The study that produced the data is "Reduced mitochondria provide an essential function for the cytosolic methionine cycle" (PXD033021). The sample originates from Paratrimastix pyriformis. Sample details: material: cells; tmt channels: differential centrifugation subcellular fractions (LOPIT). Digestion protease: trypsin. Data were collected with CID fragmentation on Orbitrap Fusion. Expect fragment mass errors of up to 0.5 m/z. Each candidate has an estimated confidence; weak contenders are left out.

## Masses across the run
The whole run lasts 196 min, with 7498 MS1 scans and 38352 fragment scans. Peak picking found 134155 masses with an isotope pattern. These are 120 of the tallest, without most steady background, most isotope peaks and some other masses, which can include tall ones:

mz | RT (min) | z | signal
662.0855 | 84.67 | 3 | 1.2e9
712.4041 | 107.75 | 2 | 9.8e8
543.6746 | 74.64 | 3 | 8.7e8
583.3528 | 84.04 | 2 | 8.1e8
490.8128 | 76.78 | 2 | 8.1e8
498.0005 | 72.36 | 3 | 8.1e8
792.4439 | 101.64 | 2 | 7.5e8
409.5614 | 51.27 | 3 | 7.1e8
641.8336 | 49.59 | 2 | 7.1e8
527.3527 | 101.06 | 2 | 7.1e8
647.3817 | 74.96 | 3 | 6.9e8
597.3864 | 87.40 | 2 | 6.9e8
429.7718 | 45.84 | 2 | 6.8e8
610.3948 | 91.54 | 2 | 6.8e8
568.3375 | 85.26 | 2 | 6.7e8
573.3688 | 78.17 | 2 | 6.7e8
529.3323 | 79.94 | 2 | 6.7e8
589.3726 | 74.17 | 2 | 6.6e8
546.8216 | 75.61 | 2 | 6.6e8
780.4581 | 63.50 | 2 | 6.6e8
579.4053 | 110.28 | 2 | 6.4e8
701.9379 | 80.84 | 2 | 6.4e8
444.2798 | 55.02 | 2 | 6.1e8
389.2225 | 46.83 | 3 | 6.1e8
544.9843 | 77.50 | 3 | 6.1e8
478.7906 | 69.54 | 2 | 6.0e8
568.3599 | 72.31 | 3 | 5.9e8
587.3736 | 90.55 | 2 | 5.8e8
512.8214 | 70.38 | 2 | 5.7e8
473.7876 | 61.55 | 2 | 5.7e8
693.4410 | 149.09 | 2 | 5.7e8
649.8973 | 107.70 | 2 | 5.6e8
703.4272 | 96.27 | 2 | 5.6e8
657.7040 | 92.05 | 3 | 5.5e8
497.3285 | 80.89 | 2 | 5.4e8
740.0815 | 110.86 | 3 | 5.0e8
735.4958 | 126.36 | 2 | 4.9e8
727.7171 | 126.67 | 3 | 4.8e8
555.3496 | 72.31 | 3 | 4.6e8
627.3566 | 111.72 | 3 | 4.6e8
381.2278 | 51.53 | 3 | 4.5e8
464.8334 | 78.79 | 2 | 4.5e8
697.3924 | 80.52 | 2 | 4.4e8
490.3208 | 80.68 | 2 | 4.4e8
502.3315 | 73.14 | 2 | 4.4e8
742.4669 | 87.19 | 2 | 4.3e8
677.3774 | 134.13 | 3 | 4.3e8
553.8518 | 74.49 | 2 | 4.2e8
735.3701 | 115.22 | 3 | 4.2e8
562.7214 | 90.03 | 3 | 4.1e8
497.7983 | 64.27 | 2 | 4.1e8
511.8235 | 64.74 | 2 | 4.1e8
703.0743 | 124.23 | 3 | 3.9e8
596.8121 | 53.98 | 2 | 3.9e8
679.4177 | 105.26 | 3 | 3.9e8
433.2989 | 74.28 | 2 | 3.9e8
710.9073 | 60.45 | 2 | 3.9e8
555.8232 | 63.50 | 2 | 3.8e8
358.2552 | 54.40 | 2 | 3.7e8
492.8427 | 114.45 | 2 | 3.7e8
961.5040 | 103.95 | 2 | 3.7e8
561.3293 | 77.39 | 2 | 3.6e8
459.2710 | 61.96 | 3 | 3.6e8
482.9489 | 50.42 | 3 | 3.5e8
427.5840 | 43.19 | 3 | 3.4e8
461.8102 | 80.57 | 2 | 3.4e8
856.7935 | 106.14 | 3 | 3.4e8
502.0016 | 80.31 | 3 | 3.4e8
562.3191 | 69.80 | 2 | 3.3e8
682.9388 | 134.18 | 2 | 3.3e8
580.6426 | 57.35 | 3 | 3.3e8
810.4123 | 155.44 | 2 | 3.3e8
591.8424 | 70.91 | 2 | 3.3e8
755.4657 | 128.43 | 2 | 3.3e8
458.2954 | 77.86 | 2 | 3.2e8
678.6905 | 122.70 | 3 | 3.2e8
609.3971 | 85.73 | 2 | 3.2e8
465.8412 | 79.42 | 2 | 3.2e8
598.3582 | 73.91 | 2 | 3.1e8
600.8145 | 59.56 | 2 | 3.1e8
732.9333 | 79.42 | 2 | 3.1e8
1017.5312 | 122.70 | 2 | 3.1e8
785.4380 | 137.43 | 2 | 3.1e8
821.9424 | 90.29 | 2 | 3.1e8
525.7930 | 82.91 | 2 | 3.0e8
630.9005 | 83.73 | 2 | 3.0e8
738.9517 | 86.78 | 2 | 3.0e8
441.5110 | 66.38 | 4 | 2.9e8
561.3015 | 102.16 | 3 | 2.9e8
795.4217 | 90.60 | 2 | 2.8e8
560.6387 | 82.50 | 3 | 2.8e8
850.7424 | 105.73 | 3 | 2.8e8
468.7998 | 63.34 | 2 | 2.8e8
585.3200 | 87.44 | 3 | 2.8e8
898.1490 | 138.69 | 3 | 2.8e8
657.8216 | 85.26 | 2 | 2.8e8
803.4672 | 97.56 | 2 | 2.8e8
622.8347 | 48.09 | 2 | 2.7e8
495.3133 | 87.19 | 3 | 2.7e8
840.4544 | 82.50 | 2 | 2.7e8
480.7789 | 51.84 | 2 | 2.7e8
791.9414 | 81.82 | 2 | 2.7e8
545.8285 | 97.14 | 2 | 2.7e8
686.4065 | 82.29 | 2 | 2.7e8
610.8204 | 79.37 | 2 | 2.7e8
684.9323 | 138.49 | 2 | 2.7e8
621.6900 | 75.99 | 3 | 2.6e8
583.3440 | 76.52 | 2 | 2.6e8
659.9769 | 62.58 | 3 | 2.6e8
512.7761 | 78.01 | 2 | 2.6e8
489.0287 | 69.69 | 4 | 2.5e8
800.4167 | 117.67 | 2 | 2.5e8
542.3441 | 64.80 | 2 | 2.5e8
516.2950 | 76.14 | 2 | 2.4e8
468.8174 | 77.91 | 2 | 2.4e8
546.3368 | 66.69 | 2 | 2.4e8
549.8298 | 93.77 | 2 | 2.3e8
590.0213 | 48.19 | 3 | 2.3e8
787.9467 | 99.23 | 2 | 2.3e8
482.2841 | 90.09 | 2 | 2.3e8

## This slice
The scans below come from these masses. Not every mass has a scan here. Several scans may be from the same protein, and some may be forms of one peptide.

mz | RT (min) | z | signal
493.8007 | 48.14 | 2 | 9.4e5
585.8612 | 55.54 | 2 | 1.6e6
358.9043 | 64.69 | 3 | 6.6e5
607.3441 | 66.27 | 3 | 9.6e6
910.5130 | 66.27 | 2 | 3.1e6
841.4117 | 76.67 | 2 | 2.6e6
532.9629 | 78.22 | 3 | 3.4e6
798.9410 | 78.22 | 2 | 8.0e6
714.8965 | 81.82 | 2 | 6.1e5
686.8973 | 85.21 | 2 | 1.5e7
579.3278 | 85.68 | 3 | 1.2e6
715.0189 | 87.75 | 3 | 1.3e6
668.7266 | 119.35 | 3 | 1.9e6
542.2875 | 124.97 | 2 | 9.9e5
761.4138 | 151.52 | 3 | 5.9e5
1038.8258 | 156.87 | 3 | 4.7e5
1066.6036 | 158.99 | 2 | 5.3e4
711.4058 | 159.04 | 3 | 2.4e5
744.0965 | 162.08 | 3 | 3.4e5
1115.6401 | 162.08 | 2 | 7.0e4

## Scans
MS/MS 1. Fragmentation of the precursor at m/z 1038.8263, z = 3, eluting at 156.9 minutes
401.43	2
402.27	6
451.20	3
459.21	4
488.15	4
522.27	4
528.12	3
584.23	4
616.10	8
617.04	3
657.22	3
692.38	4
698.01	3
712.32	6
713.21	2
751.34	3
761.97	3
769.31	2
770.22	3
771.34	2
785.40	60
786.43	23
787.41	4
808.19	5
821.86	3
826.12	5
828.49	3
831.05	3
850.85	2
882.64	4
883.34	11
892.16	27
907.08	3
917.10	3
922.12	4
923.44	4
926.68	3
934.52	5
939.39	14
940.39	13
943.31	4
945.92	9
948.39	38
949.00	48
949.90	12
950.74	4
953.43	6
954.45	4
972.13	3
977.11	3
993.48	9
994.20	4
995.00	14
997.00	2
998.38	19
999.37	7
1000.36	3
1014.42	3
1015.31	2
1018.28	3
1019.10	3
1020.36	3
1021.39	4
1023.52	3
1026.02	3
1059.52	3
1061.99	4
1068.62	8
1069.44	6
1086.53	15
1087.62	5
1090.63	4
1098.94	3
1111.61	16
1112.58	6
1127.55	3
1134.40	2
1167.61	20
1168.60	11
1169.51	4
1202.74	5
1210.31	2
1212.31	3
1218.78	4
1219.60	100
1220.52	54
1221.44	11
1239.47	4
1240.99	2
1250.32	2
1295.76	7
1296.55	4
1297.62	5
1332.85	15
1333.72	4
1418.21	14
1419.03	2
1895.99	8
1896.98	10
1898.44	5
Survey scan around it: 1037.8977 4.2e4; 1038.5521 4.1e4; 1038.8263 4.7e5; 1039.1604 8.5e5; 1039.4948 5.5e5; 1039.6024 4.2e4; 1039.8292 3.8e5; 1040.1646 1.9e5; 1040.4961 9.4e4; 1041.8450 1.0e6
Possible sequences:
1) (+229.16)-ATGPTQPADVQQDEDLPEGEDGLAGLFD (firm)
Protein: Cell surface protein (PAPYR_6974, A0ABQ8UHX6)
Ion assignments: 402.27 -> b2 | 451.20 -> y4 | 522.27 -> y5 | 692.38 -> y7 | 785.40 -> b6 | 786.43 -> b6 13C | 882.64 -> b7 | 892.16 -> b15++ | 939.39 -> b16-H2O++ | 948.39 -> b16++ | 993.48 -> y10 | 997.00 -> b17++ | 1068.62 -> b9 | 1069.44 -> b9 13C | 1167.61 -> b10 | 1168.60 -> b10 13C | 1219.60 -> y12 | 1220.52 -> y12 13C | 1295.76 -> b11 | 1332.85 -> b24++ | 1895.99 -> b16 | 1896.98 -> b16 13C

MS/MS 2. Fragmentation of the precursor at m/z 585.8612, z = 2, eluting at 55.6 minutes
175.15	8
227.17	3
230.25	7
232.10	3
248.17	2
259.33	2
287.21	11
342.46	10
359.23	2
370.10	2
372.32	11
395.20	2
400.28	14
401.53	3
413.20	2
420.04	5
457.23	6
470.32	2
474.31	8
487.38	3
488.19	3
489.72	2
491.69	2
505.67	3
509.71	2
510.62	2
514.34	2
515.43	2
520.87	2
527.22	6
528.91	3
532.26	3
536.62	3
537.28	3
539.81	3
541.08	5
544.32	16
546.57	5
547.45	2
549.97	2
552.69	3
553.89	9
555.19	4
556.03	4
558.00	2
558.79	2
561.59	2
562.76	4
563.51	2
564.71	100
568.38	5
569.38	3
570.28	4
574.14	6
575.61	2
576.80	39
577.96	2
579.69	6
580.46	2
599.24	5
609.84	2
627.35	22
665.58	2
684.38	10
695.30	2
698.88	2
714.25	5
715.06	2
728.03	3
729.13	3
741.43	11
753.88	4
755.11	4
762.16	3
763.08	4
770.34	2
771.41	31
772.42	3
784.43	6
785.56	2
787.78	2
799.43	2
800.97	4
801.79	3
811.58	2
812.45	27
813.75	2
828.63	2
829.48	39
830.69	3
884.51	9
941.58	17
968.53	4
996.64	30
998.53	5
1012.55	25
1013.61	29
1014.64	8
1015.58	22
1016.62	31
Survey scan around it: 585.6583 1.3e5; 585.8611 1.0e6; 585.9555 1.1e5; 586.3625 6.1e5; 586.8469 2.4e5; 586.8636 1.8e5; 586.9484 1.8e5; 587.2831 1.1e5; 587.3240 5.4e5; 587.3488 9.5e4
Possible sequences:
1) (+229.16)-GLGVALANAR (fair)
Protein: Uncharacterized protein (PAPYR_2431, A0ABQ8UTG7), if the peptide is right
Ion assignments: 175.15 -> y1 | 287.21 -> b1 | 372.32 -> a2 | 400.28 -> b2 | 413.20 -> y4-H2O | 457.23 -> b3 | 544.32 -> y5 | 576.80 -> prec-H2O++ | 627.35 -> b5 | 771.41 -> y8 | 772.42 -> y8 13C | 811.58 -> b7 | 884.51 -> y9 | 996.64 -> b9

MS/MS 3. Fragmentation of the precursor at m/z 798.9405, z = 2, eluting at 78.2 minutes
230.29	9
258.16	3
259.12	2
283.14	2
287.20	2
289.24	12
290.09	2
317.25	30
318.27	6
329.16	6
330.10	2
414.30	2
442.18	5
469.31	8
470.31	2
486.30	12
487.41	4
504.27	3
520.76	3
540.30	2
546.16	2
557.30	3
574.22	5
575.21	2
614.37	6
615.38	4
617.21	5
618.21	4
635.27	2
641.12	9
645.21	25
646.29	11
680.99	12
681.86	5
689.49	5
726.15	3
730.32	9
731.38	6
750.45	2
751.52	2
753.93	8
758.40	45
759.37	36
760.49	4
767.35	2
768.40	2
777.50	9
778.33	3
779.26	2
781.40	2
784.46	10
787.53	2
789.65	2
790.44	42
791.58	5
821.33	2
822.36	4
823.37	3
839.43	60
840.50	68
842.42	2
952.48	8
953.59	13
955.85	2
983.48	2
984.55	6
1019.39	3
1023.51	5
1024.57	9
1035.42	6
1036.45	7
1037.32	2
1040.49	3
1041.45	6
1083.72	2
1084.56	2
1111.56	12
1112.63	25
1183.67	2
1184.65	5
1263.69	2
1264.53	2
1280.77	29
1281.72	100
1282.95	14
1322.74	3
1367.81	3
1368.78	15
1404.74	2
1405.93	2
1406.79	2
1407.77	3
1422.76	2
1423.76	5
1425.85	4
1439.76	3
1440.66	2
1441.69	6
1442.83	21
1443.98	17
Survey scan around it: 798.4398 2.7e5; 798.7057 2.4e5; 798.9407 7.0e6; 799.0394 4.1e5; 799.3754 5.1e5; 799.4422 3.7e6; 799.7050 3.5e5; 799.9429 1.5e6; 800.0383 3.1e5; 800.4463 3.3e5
Possible sequences:
1) (+229.16)-SPC(+57.02)ALPQGAPITR (firm)
Protein: Translation initiation factor 3 subunit M (PAPYR_6100, A0ABQ8UG81)
Ion assignments: 258.16 -> y2-H2O | 289.24 -> a1 | 317.25 -> b1 | 414.30 -> b2 | 469.31 -> y4-NH3 | 470.31 -> y4-NH3 13C | 486.30 -> y4 | 487.41 -> y4 13C | 557.30 -> y5 | 574.22 -> b3 | 575.21 -> b3 13C | 614.37 -> y6 | 641.12 -> y12++ | 645.21 -> b4 | 646.29 -> b4 13C | 730.32 -> a5 | 758.40 -> b5 | 822.36 -> y8-NH3 | 839.43 -> y8 | 952.48 -> y9 | 983.48 -> b7 | 1040.49 -> b8 | 1111.56 -> b9 | 1183.67 -> y11 | 1263.69 -> y12-NH3 | 1264.53 -> y12-NH3 13C | 1280.77 -> y12 | 1404.74 -> b12-H2O | 1405.93 -> b12-H2O 13C | 1422.76 -> b12

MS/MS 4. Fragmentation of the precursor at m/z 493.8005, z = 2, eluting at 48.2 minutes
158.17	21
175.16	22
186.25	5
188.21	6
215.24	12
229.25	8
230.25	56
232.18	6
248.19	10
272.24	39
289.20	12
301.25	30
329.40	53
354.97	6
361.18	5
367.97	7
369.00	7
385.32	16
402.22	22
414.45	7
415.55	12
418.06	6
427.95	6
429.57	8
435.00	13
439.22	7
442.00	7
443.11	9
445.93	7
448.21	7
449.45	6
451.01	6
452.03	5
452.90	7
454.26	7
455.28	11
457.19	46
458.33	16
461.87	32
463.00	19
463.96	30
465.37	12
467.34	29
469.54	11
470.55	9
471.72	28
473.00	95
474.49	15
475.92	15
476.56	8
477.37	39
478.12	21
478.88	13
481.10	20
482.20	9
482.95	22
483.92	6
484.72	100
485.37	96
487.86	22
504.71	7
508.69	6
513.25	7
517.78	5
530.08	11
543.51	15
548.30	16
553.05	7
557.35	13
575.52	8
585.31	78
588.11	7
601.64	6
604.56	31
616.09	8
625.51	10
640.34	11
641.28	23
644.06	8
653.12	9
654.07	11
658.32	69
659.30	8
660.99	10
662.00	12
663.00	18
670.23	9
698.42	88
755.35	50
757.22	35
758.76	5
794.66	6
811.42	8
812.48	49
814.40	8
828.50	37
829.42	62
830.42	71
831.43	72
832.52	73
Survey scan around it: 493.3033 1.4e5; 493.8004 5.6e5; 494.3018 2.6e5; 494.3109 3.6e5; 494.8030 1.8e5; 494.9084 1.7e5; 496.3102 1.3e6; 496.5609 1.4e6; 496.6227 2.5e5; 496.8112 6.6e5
Possible sequences:
1) (+229.16)-VQQLGGR (firm)
Protein: Rab proteins geranylgeranyltransferase component A (PAPYR_4445, A0ABQ8UKE3)
Ion assignments: 175.16 -> y1 | 232.18 -> y2 | 289.20 -> y3 | 301.25 -> a1 | 402.22 -> y4 | 439.22 -> b2-H2O | 457.19 -> b2 | 458.33 -> b2 13C | 484.72 -> prec-H2O++ | 513.25 -> y5-NH3 | 557.35 -> a3 | 585.31 -> b3 | 641.28 -> y6-NH3 | 658.32 -> y6 | 659.30 -> y6 13C | 698.42 -> b4 | 755.35 -> b5 | 812.48 -> b6

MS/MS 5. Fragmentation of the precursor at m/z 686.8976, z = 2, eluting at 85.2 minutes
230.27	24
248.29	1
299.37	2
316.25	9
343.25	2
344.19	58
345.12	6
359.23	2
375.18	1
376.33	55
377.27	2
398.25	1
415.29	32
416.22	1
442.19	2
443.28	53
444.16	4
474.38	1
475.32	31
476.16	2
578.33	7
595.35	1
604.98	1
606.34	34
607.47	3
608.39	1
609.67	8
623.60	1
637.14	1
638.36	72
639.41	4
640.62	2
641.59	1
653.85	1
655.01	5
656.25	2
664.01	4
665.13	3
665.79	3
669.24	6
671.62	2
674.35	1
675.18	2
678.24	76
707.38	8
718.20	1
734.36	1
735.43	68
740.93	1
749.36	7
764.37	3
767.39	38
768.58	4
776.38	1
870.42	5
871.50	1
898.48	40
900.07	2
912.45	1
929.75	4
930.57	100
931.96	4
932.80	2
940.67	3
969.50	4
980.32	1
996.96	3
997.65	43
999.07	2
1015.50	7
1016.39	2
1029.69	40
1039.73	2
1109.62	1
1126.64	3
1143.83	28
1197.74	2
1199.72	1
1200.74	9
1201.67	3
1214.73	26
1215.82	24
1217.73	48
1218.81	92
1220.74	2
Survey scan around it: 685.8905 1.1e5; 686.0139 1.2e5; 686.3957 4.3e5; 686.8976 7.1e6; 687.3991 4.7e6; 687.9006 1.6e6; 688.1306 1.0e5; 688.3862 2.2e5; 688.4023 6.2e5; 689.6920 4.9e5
Possible sequences:
1) (+229.16)-NVYQ(+0.98)YVK(+229.16) (firm)
Protein: Ribosomal protein L34e (PAPYR_1275, A0ABQ8USI9)
Ion assignments: 316.25 -> a1 | 344.19 -> b1 | 376.33 -> y1 | 377.27 -> y1 13C | 415.29 -> a2 | 443.28 -> b2 | 444.16 -> b2 13C | 475.32 -> y2 | 476.16 -> y2 13C | 578.33 -> a3 | 606.34 -> b3 | 607.47 -> b3 13C | 638.36 -> y3 | 639.41 -> y3 13C | 678.24 -> prec-H2O++ | 707.38 -> a4 | 735.43 -> b4 | 767.39 -> y4 | 768.58 -> y4 13C | 870.42 -> a5 | 898.48 -> b5 | 930.57 -> y5 | 969.50 -> a6 | 997.65 -> b6 | 1029.69 -> y6

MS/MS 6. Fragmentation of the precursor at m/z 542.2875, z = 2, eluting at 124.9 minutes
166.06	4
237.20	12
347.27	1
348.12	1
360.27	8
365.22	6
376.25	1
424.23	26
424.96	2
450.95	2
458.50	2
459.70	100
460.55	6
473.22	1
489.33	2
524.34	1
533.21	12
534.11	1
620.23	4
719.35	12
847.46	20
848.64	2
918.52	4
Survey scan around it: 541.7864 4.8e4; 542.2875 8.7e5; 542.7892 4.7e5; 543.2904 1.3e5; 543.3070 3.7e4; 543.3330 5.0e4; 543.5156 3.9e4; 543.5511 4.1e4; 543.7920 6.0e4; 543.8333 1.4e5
Possible sequences:
1) (+229.16)-GADFVQAF (firm)
Protein: Pre-rRNA-processing protein PNO1 (PAPYR_8226, A0ABQ8UI55)
Ion assignments: 166.06 -> y1 | 237.20 -> y2 | 365.22 -> y3 | 473.22 -> b3 | 533.21 -> prec-H2O++ | 620.23 -> b4 | 719.35 -> b5 | 847.46 -> b6 | 848.64 -> b6 13C | 918.52 -> b7

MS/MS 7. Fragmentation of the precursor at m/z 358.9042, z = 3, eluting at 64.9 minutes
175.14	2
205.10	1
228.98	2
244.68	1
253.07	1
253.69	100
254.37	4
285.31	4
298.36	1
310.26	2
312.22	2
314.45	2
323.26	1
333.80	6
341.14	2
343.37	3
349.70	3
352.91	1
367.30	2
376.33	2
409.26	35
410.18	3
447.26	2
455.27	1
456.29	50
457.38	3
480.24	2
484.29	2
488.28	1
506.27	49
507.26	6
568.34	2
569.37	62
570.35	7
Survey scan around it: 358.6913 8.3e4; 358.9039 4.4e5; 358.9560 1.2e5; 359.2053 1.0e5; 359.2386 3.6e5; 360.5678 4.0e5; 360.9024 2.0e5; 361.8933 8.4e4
Possible sequences:
1) (+229.16)-IIIPPHR (firm)
Protein: Pre-rRNA-processing protein PNO1 (PAPYR_8226, A0ABQ8UI55)
Ion assignments: 175.14 -> y1 | 253.69 -> y4++ | 333.80 -> b4++ | 343.37 -> b1 | 409.26 -> y3 | 410.18 -> y3 13C | 456.29 -> b2 | 457.38 -> b2 13C | 506.27 -> y4 | 507.26 -> y4 13C | 569.37 -> b3 | 570.35 -> b3 13C

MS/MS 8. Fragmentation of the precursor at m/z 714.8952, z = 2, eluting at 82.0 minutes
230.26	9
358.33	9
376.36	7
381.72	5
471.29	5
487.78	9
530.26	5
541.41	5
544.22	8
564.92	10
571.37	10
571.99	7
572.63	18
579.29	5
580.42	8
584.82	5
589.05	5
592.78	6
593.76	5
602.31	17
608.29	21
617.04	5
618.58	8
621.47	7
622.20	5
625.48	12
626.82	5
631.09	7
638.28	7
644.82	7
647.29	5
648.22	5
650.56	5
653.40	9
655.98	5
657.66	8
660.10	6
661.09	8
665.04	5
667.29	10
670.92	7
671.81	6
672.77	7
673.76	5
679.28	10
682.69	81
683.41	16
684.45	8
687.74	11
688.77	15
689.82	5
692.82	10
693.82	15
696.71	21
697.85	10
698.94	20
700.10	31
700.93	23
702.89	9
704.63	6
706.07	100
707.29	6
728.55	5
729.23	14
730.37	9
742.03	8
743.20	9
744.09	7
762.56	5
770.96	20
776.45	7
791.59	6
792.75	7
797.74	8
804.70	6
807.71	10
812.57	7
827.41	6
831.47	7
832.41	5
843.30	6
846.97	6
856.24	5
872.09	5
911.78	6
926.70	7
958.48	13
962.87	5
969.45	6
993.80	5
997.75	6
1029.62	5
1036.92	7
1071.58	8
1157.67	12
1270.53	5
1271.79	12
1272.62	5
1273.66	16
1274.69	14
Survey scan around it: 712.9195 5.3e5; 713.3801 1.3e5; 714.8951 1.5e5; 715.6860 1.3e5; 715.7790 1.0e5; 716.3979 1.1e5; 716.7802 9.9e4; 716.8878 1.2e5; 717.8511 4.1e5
Possible sequences:
1) (+229.16)-QLMQLGEQPR (firm)
Protein: RNA helicase (PAPYR_9742, A0ABQ8U7N6)
Ion assignments: 358.33 -> b1 | 471.29 -> b2 | 602.31 -> b3 | 706.07 -> prec-H2O++ | 827.41 -> y7 | 958.48 -> y8 | 1029.62 -> b7 | 1071.58 -> y9 | 1157.67 -> b8

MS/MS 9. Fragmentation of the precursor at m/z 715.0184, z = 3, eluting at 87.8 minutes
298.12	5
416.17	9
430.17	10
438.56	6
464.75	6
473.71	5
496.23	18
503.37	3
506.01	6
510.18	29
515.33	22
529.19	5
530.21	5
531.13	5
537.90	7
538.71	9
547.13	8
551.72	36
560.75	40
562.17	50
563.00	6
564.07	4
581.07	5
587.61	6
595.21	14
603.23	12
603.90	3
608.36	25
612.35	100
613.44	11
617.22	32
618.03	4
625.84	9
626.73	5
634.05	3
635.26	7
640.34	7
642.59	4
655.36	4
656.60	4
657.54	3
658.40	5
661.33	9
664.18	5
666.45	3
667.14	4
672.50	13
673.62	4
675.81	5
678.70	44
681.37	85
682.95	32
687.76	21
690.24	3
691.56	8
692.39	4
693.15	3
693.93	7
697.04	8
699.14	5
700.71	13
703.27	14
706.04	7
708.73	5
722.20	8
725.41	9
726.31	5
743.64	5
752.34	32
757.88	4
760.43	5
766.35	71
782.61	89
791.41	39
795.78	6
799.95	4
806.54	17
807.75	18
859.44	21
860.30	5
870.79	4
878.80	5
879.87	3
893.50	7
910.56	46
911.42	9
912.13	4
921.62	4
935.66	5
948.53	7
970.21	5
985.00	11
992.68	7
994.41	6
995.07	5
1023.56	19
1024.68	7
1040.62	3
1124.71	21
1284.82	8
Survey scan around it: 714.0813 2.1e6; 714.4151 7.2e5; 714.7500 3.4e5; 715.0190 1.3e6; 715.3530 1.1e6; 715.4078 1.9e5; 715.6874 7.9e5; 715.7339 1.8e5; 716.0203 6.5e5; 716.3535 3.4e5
Possible sequences:
1) (+229.16)-C(+57.02)GDC(+57.02)HC(+57.02)TLQGIPQLVR (firm)
Protein: Ribosomal protein L34e (PAPYR_1275, A0ABQ8USI9)
Ion assignments: 510.18 -> b6++ | 515.33 -> y4 | 560.75 -> b7++ | 562.17 -> b3 | 608.36 -> b8-H2O++ | 612.35 -> y5 | 613.44 -> y5 13C | 617.22 -> b8++ | 672.50 -> b9-H2O++ | 681.37 -> b9++ | 700.71 -> b10-H2O++ | 722.20 -> b4 | 725.41 -> y6 | 726.31 -> y6 13C | 766.35 -> b11++ | 782.61 -> y7 | 791.41 -> y13++ | 859.44 -> b5 | 860.30 -> b5 13C | 910.56 -> y8 | 911.42 -> y8 13C | 985.00 -> b15++ | 1023.56 -> y9 | 1024.68 -> y9 13C | 1124.71 -> y10 | 1284.82 -> y11

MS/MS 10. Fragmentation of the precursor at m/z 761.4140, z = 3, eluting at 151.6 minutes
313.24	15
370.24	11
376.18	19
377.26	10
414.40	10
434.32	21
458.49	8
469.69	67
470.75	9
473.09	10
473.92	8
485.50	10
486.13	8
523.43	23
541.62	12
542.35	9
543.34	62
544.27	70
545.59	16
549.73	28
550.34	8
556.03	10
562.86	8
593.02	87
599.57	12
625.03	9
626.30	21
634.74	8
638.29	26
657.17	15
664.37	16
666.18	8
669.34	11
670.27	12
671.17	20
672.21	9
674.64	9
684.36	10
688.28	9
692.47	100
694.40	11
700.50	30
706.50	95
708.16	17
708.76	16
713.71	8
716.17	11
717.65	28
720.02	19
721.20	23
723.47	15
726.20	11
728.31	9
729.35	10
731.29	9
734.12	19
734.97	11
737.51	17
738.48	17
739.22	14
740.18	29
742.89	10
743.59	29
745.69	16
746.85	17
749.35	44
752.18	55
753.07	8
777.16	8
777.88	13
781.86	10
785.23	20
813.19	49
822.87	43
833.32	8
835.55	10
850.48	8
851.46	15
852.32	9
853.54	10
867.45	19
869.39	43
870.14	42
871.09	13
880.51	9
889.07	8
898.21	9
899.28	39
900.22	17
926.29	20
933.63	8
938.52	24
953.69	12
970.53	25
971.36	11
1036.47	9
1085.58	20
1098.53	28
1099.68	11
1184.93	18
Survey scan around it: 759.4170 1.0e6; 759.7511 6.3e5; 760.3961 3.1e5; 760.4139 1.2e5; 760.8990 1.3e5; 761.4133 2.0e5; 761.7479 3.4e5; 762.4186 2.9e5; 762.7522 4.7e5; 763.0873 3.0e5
Possible sequences:
1) (+229.16)-AIPDLQAFVQANM(+15.99)DK(+229.16)F (firm)
Protein: Profilin (PAPYR_8254, A0ABQ8UGI4)
Ion assignments: 414.40 -> b2 | 523.43 -> y2 | 543.34 -> b8++ | 593.02 -> b9++ | 599.57 -> y8++ | 626.30 -> b4 | 638.29 -> y3 | 692.47 -> b11++ | 749.35 -> b12++ | 785.23 -> y4 | 822.87 -> b13++ | 850.48 -> b6-NH3 | 867.45 -> b6 | 880.51 -> b14++ | 899.28 -> y5 | 900.22 -> y5 13C | 938.52 -> b7 | 970.53 -> y6 | 971.36 -> y6 13C | 1085.58 -> b8 | 1098.53 -> y7 | 1099.68 -> y7 13C

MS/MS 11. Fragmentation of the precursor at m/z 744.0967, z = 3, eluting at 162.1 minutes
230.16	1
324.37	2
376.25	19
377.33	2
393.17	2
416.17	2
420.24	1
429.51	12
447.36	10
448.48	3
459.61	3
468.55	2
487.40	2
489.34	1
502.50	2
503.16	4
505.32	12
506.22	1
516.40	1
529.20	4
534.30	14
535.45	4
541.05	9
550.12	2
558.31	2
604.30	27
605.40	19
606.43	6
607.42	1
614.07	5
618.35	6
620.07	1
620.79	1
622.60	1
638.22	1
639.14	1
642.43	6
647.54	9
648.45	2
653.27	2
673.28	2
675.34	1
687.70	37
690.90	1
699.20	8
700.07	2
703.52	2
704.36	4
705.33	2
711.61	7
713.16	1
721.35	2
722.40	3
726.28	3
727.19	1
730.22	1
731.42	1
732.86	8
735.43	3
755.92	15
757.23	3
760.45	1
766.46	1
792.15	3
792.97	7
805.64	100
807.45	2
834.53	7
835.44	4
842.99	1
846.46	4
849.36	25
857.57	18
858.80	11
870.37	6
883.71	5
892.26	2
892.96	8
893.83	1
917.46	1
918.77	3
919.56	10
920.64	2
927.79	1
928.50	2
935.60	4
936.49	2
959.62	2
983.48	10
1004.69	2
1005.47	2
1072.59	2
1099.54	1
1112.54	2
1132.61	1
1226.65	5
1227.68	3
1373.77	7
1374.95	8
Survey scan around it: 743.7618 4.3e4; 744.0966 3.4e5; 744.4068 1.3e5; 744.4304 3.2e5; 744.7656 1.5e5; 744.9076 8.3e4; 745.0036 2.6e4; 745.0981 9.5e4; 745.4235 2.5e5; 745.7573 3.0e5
Possible sequences:
1) (+229.16)-C(+57.02)FALITYQFPILSAK(+229.16) (firm)
Protein: Profilin (PAPYR_8254, A0ABQ8UGI4)
Ion assignments: 376.25 -> y1 | 377.33 -> y1 13C | 429.51 -> y6++ | 447.36 -> y2 | 448.48 -> y2 13C | 534.30 -> y3 | 535.45 -> y3 13C | 541.05 -> b7-H2O++ | 614.07 -> b8++ | 647.54 -> y4 | 687.70 -> b9++ | 755.92 -> y11++ | 834.53 -> b5 | 835.44 -> b5 13C | 849.36 -> b12++ | 857.57 -> y6 | 892.96 -> b13++ | 935.60 -> b6 | 936.49 -> b6 13C | 1004.69 -> y7 | 1226.65 -> b8 | 1227.68 -> b8 13C | 1373.77 -> b9

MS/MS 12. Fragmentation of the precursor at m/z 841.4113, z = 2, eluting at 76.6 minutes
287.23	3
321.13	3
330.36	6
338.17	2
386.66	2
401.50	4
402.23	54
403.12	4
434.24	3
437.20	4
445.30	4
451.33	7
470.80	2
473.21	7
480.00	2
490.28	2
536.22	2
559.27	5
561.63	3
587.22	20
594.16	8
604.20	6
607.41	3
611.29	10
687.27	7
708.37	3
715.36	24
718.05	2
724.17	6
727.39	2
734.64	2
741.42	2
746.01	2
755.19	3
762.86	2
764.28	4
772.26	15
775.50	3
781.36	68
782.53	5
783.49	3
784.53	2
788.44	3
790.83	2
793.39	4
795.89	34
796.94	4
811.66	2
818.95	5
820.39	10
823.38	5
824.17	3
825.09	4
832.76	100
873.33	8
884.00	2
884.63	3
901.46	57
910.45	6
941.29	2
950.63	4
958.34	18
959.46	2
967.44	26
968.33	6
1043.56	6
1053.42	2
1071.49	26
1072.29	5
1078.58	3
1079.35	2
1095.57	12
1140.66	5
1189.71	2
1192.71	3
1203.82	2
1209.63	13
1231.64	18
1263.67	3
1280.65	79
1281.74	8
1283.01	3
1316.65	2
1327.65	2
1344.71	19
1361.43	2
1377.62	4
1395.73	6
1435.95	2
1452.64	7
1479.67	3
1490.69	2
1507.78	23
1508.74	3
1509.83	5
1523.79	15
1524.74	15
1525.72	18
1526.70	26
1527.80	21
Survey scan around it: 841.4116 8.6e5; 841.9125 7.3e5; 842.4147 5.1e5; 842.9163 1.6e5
Possible sequences:
1) (+229.16)-GDANQGEGIC(+57.02)LYR (firm)
Protein: Profilin (PAPYR_8254, A0ABQ8UGI4)
Ion assignments: 287.23 -> b1 | 321.13 -> y2-NH3 | 338.17 -> y2 | 402.23 -> b2 | 403.12 -> b2 13C | 434.24 -> y3-NH3 | 445.30 -> a3 | 451.33 -> y3 | 473.21 -> b3 | 559.27 -> a4 | 587.22 -> b4 | 611.29 -> y4 | 687.27 -> a5 | 715.36 -> b5 | 772.26 -> b6 | 781.36 -> y6 | 782.53 -> y6 13C | 832.76 -> prec-H2O++ | 901.46 -> b7 | 910.45 -> y7 | 958.34 -> b8 | 959.46 -> b8 13C | 967.44 -> y8 | 968.33 -> y8 13C | 1043.56 -> a9 | 1053.42 -> b9-H2O | 1071.49 -> b9 | 1072.29 -> b9 13C | 1078.58 -> y9-NH3 | 1095.57 -> y9 | 1209.63 -> y10 | 1231.64 -> b10 | 1263.67 -> y11-NH3 | 1280.65 -> y11 | 1281.74 -> y11 13C | 1316.65 -> a11 | 1327.65 -> b11-NH3 | 1344.71 -> b11 | 1377.62 -> y12-H2O | 1395.73 -> y12 | 1479.67 -> a12 | 1490.69 -> b12-NH3 | 1507.78 -> b12 | 1508.74 -> b12 13C

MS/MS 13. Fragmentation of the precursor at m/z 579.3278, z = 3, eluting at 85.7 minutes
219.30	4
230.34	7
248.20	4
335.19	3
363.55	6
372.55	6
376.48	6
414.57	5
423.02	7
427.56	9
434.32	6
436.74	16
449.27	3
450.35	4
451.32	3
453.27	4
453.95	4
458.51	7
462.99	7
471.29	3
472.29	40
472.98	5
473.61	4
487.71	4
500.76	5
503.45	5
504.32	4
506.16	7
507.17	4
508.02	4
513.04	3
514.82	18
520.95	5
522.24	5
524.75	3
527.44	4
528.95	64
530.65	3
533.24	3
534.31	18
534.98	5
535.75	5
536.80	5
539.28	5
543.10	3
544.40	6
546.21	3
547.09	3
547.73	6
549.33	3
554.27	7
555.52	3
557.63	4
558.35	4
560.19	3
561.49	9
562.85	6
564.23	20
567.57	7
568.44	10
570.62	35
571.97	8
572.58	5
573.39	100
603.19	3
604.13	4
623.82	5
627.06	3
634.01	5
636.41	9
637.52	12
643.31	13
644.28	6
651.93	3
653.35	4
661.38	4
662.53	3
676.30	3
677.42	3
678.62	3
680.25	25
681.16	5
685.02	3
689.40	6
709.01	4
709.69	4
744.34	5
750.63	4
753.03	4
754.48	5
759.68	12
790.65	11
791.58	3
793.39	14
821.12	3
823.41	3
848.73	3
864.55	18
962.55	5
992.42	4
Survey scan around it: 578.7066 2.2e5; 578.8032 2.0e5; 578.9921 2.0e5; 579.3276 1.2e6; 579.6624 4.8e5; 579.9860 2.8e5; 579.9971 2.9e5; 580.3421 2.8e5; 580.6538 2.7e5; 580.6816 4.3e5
Possible sequences:
1) (+229.16)-LYHTQAIVFASTR (good)
Protein: RNA helicase (PAPYR_9742, A0ABQ8U7N6)
Ion assignments: 436.74 -> b5++ | 472.29 -> b6++ | 528.95 -> b7++ | 564.23 -> y5-NH3 | 573.39 -> prec-H2O+++ | 643.31 -> b3 | 644.28 -> b3 13C | 680.25 -> y6 | 681.16 -> y6 13C | 744.34 -> b4 | 793.39 -> y7 | 864.55 -> y8 | 992.42 -> y9

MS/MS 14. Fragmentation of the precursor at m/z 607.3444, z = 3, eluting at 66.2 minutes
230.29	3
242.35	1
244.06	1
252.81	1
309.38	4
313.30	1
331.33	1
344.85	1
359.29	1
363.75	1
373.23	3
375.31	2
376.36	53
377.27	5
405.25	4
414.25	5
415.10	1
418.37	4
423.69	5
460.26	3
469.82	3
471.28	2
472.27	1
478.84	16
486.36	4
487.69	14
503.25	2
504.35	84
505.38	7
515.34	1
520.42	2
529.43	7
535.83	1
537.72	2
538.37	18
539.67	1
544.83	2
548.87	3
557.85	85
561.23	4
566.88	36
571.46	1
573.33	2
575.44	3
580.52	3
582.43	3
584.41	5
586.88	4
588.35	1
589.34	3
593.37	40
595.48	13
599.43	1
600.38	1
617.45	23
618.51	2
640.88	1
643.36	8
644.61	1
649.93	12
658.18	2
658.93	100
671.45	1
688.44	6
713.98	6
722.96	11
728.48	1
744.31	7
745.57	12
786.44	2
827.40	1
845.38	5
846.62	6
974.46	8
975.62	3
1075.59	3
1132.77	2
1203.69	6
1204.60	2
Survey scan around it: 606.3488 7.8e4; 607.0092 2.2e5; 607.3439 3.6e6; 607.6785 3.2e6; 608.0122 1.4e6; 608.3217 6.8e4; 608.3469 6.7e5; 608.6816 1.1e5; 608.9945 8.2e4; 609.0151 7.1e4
Possible sequences:
1) (+229.16)-TSPQTTETGALQK(+229.16) (firm)
Protein: Pre-rRNA-processing protein PNO1 (PAPYR_8226, A0ABQ8UI55)
Ion assignments: 309.38 -> y3++ | 376.36 -> y1 | 377.27 -> y1 13C | 418.37 -> b2 | 478.84 -> b7-H2O++ | 486.36 -> y2-H2O | 487.69 -> b7++ | 504.35 -> y2 | 505.38 -> y2 13C | 538.37 -> b8++ | 557.85 -> b9-H2O++ | 566.88 -> b9++ | 589.34 -> y9++ | 593.37 -> b10-H2O++ | 617.45 -> y3 | 618.51 -> y3 13C | 643.36 -> b4 | 649.93 -> b11-H2O++ | 658.93 -> b11++ | 688.44 -> y4 | 713.98 -> b12-H2O++ | 722.96 -> b12++ | 744.31 -> b5 | 745.57 -> y5 or y12++ | 845.38 -> b6 | 846.62 -> y6 | 974.46 -> b7 | 1075.59 -> b8 | 1132.77 -> b9 | 1203.69 -> b10 | 1204.60 -> b10 13C

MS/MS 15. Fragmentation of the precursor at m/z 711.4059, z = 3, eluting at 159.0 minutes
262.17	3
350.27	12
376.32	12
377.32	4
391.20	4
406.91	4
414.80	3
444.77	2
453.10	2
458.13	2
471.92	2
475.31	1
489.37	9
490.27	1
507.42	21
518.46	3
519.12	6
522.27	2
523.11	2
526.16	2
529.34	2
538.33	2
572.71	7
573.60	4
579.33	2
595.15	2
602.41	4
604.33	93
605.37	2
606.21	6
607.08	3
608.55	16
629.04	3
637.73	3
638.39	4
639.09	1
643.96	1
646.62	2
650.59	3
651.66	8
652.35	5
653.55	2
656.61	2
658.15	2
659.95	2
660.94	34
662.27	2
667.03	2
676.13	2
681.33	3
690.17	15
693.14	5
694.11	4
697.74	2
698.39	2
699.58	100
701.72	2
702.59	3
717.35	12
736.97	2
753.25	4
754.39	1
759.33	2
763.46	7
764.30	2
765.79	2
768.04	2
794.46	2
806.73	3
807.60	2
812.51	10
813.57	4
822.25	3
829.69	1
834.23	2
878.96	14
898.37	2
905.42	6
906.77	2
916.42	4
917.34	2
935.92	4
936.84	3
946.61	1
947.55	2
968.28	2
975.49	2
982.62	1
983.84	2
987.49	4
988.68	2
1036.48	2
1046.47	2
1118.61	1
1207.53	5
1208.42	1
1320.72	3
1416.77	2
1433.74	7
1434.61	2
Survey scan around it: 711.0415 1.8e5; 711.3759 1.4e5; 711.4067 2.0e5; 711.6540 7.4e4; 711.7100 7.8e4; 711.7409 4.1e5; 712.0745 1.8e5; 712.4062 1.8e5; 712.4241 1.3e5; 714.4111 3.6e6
Possible sequences:
1) (+229.16)-FPC(+57.02)EAAMNGLLPLLK(+229.16) (firm)
Protein: Uncharacterized protein (PAPYR_2431, A0ABQ8UTG7)
Ion assignments: 350.27 -> y4++ | 376.32 -> y1 | 406.91 -> y5++ | 489.37 -> y2 | 490.27 -> y2 13C | 602.41 -> y3 | 604.33 -> b9++ | 660.94 -> b10++ | 699.58 -> y4 | 717.35 -> b11++ | 763.46 -> b4 | 764.30 -> b4 13C | 812.51 -> y5 | 878.96 -> b14++ or y14++ | 905.42 -> b6 | 1207.53 -> b9 | 1208.42 -> b9 13C | 1320.72 -> b10 | 1433.74 -> b11 | 1434.61 -> b11 13C

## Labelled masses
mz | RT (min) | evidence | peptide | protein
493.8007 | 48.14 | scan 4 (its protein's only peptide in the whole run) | (+229.16)-VQQLGGR | Rab proteins geranylgeranyltransferase component A (A0ABQ8UKE3) (rests on one peptide)
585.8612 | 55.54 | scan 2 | (+229.16)-GLGVALANAR (uncertain) | Uncharacterized protein (A0ABQ8UTG7), if the peptide is right
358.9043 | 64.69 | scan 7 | (+229.16)-IIIPPHR | Pre-rRNA-processing protein PNO1 (A0ABQ8UI55)
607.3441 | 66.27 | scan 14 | (+229.16)-TSPQTTETGALQK(+229.16) | Pre-rRNA-processing protein PNO1 (A0ABQ8UI55)
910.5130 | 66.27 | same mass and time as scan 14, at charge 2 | (+229.16)-TSPQTTETGALQK(+229.16) | Pre-rRNA-processing protein PNO1 (A0ABQ8UI55)
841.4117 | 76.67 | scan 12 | (+229.16)-GDANQGEGIC(+57.02)LYR | Profilin (A0ABQ8UGI4)
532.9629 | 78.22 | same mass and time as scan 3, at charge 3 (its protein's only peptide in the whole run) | (+229.16)-SPC(+57.02)ALPQGAPITR | Translation initiation factor 3 subunit M (A0ABQ8UG81) (rests on one peptide)
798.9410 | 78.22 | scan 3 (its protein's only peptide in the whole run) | (+229.16)-SPC(+57.02)ALPQGAPITR | Translation initiation factor 3 subunit M (A0ABQ8UG81) (rests on one peptide)
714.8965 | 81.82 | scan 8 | (+229.16)-QLMQLGEQPR | RNA helicase (A0ABQ8U7N6)
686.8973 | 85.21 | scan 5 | (+229.16)-NVYQ(+0.98)YVK(+229.16) | Ribosomal protein L34e (A0ABQ8USI9)
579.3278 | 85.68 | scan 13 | (+229.16)-LYHTQAIVFASTR | RNA helicase (A0ABQ8U7N6)
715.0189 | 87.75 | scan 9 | (+229.16)-C(+57.02)GDC(+57.02)HC(+57.02)TLQGIPQLVR | Ribosomal protein L34e (A0ABQ8USI9)
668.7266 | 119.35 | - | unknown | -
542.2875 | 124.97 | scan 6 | (+229.16)-GADFVQAF | Pre-rRNA-processing protein PNO1 (A0ABQ8UI55)
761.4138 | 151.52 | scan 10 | (+229.16)-AIPDLQAFVQANM(+15.99)DK(+229.16)F | Profilin (A0ABQ8UGI4)
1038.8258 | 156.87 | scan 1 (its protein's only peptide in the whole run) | (+229.16)-ATGPTQPADVQQDEDLPEGEDGLAGLFD | Cell surface protein (A0ABQ8UHX6) (rests on one peptide)
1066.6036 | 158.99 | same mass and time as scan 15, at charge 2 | (+229.16)-FPC(+57.02)EAAMNGLLPLLK(+229.16) | Uncharacterized protein (A0ABQ8UTG7)
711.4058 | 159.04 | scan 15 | (+229.16)-FPC(+57.02)EAAMNGLLPLLK(+229.16) | Uncharacterized protein (A0ABQ8UTG7)
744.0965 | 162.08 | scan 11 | (+229.16)-C(+57.02)FALITYQFPILSAK(+229.16) | Profilin (A0ABQ8UGI4)
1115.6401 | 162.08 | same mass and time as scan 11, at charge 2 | (+229.16)-C(+57.02)FALITYQFPILSAK(+229.16) | Profilin (A0ABQ8UGI4)

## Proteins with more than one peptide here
- Scans 5 and 9: 2 peptides of Ribosomal protein L34e (PAPYR_1275, A0ABQ8USI9). These scans cover residues 30-36 and 44-59 of its 118 residues.
- Scans 6, 7 and 14: 3 peptides of Pre-rRNA-processing protein PNO1 (PAPYR_8226, A0ABQ8UI55). These scans cover residues 36-42 and 78-98 of its 210 residues.
- Scans 8 and 13: 2 peptides of RNA helicase (PAPYR_9742, A0ABQ8U7N6). These scans cover residues 36-45 and 61-73 of its 753 residues.
- Scans 10, 11 and 12: 3 peptides of Profilin (PAPYR_8254, A0ABQ8UGI4). These scans cover residues 83-95 and 104-134 of its 134 residues.